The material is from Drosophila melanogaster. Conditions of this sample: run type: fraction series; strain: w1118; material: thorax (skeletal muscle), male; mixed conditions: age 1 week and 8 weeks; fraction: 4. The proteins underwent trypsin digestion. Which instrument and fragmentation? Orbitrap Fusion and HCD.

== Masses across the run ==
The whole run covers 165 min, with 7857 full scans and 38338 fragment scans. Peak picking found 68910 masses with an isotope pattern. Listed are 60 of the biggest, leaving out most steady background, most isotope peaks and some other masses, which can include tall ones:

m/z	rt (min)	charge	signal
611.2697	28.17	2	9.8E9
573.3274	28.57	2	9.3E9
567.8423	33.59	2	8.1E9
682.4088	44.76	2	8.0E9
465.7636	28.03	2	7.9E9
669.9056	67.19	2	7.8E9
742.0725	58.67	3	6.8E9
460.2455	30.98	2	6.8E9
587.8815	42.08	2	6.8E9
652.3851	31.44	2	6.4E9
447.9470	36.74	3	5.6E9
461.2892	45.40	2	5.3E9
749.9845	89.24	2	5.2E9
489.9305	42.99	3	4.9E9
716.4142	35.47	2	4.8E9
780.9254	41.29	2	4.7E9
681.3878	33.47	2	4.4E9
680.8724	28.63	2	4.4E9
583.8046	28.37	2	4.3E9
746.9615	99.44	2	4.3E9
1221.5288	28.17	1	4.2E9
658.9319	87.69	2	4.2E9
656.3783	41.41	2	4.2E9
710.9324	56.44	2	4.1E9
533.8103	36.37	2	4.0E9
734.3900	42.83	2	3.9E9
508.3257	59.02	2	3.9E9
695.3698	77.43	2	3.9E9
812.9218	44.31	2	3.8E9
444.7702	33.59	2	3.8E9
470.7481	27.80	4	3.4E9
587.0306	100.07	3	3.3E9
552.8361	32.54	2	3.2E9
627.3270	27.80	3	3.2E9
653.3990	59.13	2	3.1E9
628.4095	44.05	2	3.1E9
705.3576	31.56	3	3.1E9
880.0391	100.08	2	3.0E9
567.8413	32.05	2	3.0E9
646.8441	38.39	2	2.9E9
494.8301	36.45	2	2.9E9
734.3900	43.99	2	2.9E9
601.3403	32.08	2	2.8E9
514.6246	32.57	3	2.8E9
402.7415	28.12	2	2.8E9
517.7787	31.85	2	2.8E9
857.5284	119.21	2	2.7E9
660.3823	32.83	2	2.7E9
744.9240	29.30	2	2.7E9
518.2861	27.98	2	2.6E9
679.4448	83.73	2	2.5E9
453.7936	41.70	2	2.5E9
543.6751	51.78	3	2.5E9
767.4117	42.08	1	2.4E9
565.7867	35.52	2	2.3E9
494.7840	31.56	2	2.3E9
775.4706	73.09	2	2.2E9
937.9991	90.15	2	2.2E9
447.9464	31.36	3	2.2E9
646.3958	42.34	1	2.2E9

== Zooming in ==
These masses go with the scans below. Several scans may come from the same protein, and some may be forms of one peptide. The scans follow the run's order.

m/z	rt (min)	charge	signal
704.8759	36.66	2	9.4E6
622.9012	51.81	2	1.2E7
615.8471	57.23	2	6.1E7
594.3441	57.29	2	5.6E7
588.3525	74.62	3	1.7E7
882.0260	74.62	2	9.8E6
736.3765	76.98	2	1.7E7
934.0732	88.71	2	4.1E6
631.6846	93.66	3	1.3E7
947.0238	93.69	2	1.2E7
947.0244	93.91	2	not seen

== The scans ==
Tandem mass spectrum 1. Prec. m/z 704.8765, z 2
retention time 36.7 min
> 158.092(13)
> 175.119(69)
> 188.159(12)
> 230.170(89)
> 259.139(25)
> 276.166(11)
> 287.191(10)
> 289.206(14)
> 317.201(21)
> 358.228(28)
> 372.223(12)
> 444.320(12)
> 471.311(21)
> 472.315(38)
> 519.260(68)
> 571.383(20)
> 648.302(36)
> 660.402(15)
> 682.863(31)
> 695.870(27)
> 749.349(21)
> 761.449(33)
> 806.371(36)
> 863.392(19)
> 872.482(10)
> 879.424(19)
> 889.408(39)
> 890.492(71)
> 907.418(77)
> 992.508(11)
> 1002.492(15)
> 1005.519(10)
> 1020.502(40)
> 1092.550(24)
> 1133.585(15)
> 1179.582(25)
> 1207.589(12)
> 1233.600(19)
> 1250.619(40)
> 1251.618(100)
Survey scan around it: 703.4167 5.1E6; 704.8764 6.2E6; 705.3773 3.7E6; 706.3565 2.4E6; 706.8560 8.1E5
Peptide: [TMT6plex]-SSDETGTLLTR
Probability correct: 0.99
Fragment matches: y1-NH3 158.092; y1 175.119; tag ion 230.170; y2-NH3 259.139; y2 276.166; a1 289.206; b1 317.201; y3-NH3 372.223; b3 519.260; b4 648.302; y6 660.402; precursor-H2O^2+ 695.870; b5 749.349; y7 761.449; b6 806.371; y8-H2O 872.482; a7 879.424; b7-H2O 889.408; y8 890.492; b7 907.418; a8 992.508; b8-H2O 1002.492; y9 1005.519; b8 1020.502; y10 1092.550; b9 1133.585

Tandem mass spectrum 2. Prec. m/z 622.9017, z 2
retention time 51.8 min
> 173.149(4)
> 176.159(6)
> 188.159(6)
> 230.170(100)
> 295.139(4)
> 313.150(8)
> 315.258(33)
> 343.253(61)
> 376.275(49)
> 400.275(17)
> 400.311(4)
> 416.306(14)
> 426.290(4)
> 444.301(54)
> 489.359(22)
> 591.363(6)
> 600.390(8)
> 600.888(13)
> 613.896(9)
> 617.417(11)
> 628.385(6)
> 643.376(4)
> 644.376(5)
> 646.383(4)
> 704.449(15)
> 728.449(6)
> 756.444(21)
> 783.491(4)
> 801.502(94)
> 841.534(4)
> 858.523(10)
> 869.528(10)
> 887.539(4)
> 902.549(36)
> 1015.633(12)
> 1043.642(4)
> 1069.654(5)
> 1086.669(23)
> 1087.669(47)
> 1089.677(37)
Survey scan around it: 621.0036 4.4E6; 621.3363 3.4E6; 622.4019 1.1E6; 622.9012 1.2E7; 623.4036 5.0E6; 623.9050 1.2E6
Peptide: [TMT6plex]-LTPSQIK[TMT6plex]
Probability correct: 0.99
Fragment matches: tag ion 230.170; int PSQ-H2O 295.139; int PSQ 313.150; a1 315.258; b1 343.253; y1 376.275; a2 416.306; b2-H2O 426.290; b2 444.301; y2 489.359; y3-NH3 600.390; precursor-H2O^2+ 613.896; y3 617.417; b4 628.385; y4 704.449; a5 728.449; b5 756.444; y5-H2O 783.491; y5 801.502; a6 841.534; b6 869.528; y6 902.549

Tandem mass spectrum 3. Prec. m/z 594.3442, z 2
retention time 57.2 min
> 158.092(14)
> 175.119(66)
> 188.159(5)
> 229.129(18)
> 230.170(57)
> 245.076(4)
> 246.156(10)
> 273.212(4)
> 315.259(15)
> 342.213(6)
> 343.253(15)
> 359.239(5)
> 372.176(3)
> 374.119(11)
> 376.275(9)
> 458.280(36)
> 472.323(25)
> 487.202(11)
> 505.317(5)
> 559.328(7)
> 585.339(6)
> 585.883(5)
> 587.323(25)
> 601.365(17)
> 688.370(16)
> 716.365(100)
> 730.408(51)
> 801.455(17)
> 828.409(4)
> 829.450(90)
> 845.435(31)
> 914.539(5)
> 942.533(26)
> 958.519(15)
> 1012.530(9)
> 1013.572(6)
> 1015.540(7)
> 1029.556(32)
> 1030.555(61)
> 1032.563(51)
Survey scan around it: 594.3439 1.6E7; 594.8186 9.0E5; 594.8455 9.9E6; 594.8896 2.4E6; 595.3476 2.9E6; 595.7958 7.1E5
Peptide: [TMT6plex]-IDEELIAR
Probability correct: 0.99
Fragment matches: y1-NH3 158.092; y1 175.119; y2-NH3 229.129; tag ion 230.170; int DE 245.076; y2 246.156; a1 315.259; y3-NH3 342.213; b1 343.253; y3 359.239; int EEL 372.176; int DEE 374.119; b2 458.280; y4 472.323; int DEEL 487.202; a3 559.328; precursor-H2O^2+ 585.339; b3 587.323; y5 601.365; a4 688.370; b4 716.365; y6 730.408; a5 801.455; y7-NH3 828.409; b5 829.450; y7 845.435; a6 914.539; b6 942.533; b7 1013.572

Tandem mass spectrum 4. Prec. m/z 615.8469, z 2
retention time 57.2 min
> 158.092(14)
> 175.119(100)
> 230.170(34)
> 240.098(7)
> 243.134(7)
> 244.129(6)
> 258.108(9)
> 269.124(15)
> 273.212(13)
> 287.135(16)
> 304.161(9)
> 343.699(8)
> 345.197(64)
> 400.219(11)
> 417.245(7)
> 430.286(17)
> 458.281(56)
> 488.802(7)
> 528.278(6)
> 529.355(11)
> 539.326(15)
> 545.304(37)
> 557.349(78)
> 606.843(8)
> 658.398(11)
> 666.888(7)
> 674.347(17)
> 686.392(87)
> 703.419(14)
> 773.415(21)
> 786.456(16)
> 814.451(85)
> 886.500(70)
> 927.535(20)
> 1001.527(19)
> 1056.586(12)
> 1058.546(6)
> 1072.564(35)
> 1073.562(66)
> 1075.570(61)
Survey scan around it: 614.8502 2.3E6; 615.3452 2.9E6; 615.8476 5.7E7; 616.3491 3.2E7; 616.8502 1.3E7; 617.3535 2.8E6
Peptide: [TMT6plex]-DLVEQLER
Probability correct: 0.99
Fragment matches: y1-NH3 158.092; y1 175.119; tag ion 230.170; int EQ-H2O 240.098; int LE 243.134; int EQ 258.108; y2-NH3 287.135; y2 304.161; b1 345.197; y3-NH3 400.219; y3 417.245; a2 430.286; b2 458.281; y4-NH3 528.278; a3 529.355; y4 545.304; b3 557.349; precursor-H2O^2+ 606.843; a4 658.398; y5 674.347; b4 686.392; y6 773.415; a5 786.456; b5 814.451; y7 886.500; b6 927.535; b7 1056.586

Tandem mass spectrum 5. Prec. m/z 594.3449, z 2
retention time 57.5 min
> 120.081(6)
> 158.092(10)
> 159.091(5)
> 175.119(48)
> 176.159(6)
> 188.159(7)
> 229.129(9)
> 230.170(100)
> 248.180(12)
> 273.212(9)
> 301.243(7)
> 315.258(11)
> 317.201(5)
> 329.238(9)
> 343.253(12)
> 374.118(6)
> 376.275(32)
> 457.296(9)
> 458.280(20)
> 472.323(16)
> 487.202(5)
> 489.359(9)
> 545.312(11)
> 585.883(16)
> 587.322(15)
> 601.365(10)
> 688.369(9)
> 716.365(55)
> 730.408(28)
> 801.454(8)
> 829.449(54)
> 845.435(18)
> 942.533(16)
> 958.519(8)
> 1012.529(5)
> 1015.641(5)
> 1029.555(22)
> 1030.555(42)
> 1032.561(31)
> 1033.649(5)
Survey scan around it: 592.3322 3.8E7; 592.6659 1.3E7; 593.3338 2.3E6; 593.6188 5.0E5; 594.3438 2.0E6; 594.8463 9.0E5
The same precursor as scan 3 and at about the same time. Recurring here: that scan's b4, b5, b6, y1, y4, y5, y6 and y7.
Peptide: [TMT6plex]-IDEELIAR
Probability correct: 0.99
Fragment matches: y1-NH3 158.092; y1 175.119; y2-NH3 229.129; tag ion 230.170; a1 315.258; b1 343.253; int DEE 374.118; b2 458.280; y4 472.323; int DEEL 487.202; b3 587.322; y5 601.365; a4 688.369; b4 716.365; y6 730.408; a5 801.454; b5 829.449; y7 845.435; b6 942.533

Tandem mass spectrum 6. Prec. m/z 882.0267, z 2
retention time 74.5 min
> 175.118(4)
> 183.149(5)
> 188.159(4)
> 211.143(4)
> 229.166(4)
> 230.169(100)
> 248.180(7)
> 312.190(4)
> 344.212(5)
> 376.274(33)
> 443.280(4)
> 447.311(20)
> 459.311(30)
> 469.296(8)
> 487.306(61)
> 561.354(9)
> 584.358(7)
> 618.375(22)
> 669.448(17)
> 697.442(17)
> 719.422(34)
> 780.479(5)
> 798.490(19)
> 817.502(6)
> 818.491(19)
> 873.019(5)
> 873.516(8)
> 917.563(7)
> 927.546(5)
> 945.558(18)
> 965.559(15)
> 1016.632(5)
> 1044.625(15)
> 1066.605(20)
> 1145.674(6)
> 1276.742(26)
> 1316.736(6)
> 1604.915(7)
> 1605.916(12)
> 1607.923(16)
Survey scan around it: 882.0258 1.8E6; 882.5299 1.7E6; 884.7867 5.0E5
Peptide: [Acetyl]-SK[TMT6plex]PITFVTGNAK[TMT6plex]
Probability correct: 0.99
Fragment matches: int PI-CO 183.149; int PI 211.143; tag ion 230.169; int PIT 312.190; y1 376.274; y2 447.311; a2 459.311; b2-H2O 469.296; b2 487.306; y3 561.354; b3 584.358; y4 618.375; a4 669.448; b4 697.442; y5 719.422; b5-H2O 780.479; b5 798.490; y11^2+ 817.502; y6 818.491; precursor-H2O^2+ 873.019; precursor-NH3^2+ 873.516; a6 917.563; b6-H2O 927.546; b6 945.558; y7 965.559; a7 1016.632; b7 1044.625; y8 1066.605; b8 1145.674; y10 1276.742; b10 1316.736

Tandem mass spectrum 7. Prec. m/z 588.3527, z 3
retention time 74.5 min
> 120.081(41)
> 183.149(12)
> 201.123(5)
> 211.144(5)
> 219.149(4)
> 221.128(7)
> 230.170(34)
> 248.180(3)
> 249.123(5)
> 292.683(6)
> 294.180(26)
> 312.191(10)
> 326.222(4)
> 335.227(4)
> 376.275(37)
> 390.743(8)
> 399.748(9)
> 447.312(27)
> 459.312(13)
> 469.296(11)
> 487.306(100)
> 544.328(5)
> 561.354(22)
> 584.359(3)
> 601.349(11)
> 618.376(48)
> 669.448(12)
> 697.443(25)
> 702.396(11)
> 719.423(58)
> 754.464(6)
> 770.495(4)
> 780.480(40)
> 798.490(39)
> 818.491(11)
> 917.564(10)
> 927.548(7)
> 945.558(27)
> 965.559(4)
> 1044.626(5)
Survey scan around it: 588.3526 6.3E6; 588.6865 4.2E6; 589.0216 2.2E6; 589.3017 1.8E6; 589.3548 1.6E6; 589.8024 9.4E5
The same neutral mass as scan 6, at another charge and at about the same time. Recurring here: scan 6's b7, y1, y2, y3, y4, y5, y6 and y7.
Peptide: [Acetyl]-SK[TMT6plex]PITFVTGNAK[TMT6plex]
Probability correct: 0.99
Fragment matches: Imm-F 120.081; int PI-CO 183.149; int VT 201.123; int PI 211.144; int TF-CO 221.128; tag ion 230.170; int TF 249.123; b3^2+ 292.683; int PIT-H2O 294.180; int PIT 312.191; y1 376.275; b5-H2O^2+ 390.743; b5^2+ 399.748; y2 447.312; a2 459.312; b2-H2O 469.296; b2 487.306; y3-NH3 544.328; y3 561.354; b3 584.359; y4-NH3 601.349; y4 618.376; a4 669.448; b4 697.443; y5-NH3 702.396; y5 719.423; a5 770.495; b5-H2O 780.480; b5 798.490; y6 818.491; a6 917.564; b6-H2O 927.548; b6 945.558; y7 965.559; b7 1044.626

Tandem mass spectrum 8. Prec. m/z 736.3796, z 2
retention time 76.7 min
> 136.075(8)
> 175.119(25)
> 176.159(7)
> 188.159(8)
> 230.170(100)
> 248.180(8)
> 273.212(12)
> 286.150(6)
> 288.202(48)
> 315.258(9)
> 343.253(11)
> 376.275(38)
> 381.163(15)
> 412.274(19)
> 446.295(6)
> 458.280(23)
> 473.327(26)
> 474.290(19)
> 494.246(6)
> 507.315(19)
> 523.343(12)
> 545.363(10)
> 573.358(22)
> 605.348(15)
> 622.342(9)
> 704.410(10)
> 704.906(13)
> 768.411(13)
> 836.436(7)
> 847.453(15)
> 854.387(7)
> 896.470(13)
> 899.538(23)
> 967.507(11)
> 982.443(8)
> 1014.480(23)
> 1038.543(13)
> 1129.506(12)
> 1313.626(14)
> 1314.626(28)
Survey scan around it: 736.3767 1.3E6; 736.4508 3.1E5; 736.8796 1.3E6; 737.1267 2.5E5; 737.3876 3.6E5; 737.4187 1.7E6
Peptide: [TMT6plex]-LDFYQAAMQR
Probability correct: 0.99
Fragment matches: Imm-Y 136.075; y1 175.119; tag ion 230.170; y2-NH3 286.150; a1 315.258; b1 343.253; b2 458.280; b3 605.348; b4 768.411; b5 896.470; b6 967.507; y8 1014.480; b7 1038.543; y9 1129.506

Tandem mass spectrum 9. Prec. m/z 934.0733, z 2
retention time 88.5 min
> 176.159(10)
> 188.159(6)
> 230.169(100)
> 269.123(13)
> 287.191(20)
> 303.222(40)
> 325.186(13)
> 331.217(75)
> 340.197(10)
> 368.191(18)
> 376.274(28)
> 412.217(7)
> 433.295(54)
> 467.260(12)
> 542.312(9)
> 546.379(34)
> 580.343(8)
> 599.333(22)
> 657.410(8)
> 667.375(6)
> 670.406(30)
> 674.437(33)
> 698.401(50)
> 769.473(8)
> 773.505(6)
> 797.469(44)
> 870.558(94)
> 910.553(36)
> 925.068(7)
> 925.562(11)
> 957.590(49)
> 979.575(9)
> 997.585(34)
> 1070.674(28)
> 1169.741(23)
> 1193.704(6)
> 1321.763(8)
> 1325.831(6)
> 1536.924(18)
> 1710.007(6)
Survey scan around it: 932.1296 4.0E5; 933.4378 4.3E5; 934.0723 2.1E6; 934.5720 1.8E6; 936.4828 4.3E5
Peptide: [TMT6plex]-TPNGVVLSPVQIGK[TMT6plex]
Probability correct: 0.99
Fragment matches: tag ion 230.169; int PNG 269.123; a1 303.222; int PVQ 325.186; b1 331.217; int PNGV 368.191; y1 376.274; int SPVQ 412.217; y2 433.295; int PNGVV 467.260; b3 542.312; y3 546.379; int PNGVVL 580.343; b4 599.333; y4-NH3 657.410; a5 670.406; y4 674.437; b5 698.401; a6 769.473; y5 773.505; b6 797.469; y6 870.558; b7 910.553; precursor-H2O^2+ 925.068; precursor-NH3^2+ 925.562; y7 957.590; b8-H2O 979.575; b8 997.585; y8 1070.674; y9 1169.741; b10 1193.704; b11 1321.763; y11 1325.831; y13 1536.924

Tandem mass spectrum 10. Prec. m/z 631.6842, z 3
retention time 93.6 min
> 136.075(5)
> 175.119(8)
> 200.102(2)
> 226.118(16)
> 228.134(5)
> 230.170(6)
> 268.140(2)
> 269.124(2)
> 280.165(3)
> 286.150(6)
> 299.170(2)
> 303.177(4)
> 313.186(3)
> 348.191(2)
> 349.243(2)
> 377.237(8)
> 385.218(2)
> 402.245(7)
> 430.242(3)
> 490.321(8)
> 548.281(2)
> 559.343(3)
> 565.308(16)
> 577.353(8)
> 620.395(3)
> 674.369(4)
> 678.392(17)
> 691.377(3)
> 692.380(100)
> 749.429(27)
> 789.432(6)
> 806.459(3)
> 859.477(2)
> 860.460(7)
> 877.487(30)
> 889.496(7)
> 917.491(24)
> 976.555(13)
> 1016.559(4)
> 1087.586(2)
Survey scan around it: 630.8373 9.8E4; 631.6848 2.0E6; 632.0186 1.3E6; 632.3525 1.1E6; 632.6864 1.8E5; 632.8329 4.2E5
Peptide: [TMT6plex]-FLSDPQVQALYVQR
Probability correct: 0.99
Fragment matches: Imm-Y 136.075; y1 175.119; int QA 200.102; int PQ 226.118; int QV 228.134; tag ion 230.170; y2-NH3 286.150; int VQA 299.170; y2 303.177; int QAL 313.186; int ALY 348.191; a1 349.243; b1 377.237; y3-NH3 385.218; y3 402.245; b2 490.321; y4-NH3 548.281; b3-H2O 559.343; y4 565.308; b3 577.353; b4-H2O 674.369; y5 678.392; b4 692.380; y6 749.429; b5 789.432; y7-NH3 860.460; y7 877.487; a6 889.496; b6 917.491; y8 976.555; b7 1016.559; y9-NH3 1087.586

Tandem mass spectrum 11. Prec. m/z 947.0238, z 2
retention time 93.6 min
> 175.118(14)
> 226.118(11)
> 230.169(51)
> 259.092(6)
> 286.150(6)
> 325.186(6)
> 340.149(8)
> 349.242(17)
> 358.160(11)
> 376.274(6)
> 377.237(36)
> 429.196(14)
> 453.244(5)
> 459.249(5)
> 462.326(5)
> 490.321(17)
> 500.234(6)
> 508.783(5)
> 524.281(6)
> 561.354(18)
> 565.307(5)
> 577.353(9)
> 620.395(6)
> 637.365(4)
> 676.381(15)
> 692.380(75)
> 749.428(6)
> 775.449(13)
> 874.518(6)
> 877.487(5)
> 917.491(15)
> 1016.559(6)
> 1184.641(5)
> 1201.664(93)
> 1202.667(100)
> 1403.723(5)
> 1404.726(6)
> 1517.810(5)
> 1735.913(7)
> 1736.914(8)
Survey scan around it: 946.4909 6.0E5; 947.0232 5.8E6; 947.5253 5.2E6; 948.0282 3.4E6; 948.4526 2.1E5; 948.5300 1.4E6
Same neutral mass as scan 10, in a different charge state and at about the same time. The peaks in common include scan 10's b3, b4, b6, b7, y1, y4, y6 and y7.
Peptide: [TMT6plex]-FLSDPQVQALYVQR
Probability correct: 0.99
Fragment matches: y1 175.118; int PQ 226.118; tag ion 230.169; y2-NH3 286.150; int PQV 325.186; a1 349.242; b1 377.237; int PQVQ 453.244; a2 462.326; b2 490.321; int PQVQA 524.281; y4 565.307; b3 577.353; int PQVQAL 637.365; b4 692.380; y6 749.428; y7 877.487; b6 917.491; b7 1016.559; y10-NH3 1184.641; y10 1201.664; y10 13C 1202.667; y12 1403.723; y12 13C 1404.726

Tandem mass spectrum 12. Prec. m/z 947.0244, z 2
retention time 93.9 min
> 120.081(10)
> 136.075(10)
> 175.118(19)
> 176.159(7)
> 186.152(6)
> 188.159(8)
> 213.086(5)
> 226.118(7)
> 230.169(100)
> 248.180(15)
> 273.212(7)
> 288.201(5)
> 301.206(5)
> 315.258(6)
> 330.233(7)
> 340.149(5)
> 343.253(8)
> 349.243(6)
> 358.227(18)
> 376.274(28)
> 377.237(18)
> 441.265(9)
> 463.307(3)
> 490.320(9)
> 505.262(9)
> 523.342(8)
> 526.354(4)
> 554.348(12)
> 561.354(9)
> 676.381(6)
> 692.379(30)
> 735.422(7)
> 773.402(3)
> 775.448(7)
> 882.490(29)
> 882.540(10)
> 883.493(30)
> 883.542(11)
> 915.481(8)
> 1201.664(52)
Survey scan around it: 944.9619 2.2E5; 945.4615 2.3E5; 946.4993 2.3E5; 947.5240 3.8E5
The same precursor as scan 11 and at about the same time. The peaks in common include scan 11's b1, b2, b4, y1 and y10.
Peptide: [TMT6plex]-FLSDPQVQALYVQR
Probability correct: 0.90
Fragment matches: Imm-F 120.081; Imm-Y 136.075; y1 175.118; tag ion 230.169; a1 349.243; b1 377.237; b2 490.320; b4 692.379; y10 1201.664

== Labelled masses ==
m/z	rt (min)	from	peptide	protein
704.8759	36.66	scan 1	[TMT6plex]-SSDETGTLLTR	LD45607p (Q7KTG0)
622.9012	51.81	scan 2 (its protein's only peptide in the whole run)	[TMT6plex]-LTPSQIK[TMT6plex]	Hip1 (rests on one peptide)
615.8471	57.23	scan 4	[TMT6plex]-DLVEQLER	Dhc64C
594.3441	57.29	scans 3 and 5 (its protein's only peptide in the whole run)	[TMT6plex]-IDEELIAR	TrpRS (rests on one peptide)
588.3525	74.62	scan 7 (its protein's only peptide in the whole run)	[Acetyl]-SK[TMT6plex]PITFVTGNAK[TMT6plex]	CG8891 (rests on one peptide)
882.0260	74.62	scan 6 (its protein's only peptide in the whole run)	[Acetyl]-SK[TMT6plex]PITFVTGNAK[TMT6plex]	CG8891 (rests on one peptide)
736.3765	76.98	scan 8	[TMT6plex]-LDFYQAAMQR	LD45607p (Q7KTG0)
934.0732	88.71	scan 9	[TMT6plex]-TPNGVVLSPVQIGK[TMT6plex]	Dhc64C
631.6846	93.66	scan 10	[TMT6plex]-FLSDPQVQALYVQR	Dhc64C
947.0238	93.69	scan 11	[TMT6plex]-FLSDPQVQALYVQR	Dhc64C
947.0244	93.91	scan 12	[TMT6plex]-FLSDPQVQALYVQR	Dhc64C

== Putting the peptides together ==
- Scans 1 and 8: 2 peptides of LD45607p (CG31879, Q7KTG0). These scans cover residues 32-42 and 150-159 of its 570 residues.
- Scans 4, 9, 10, 11 and 12: 3 peptides of Dynein heavy chain, cytoplasmic (Dhc64C, P37276). These scans cover residues 64-77, 2629-2642 and 3421-3428 of its 4639 residues.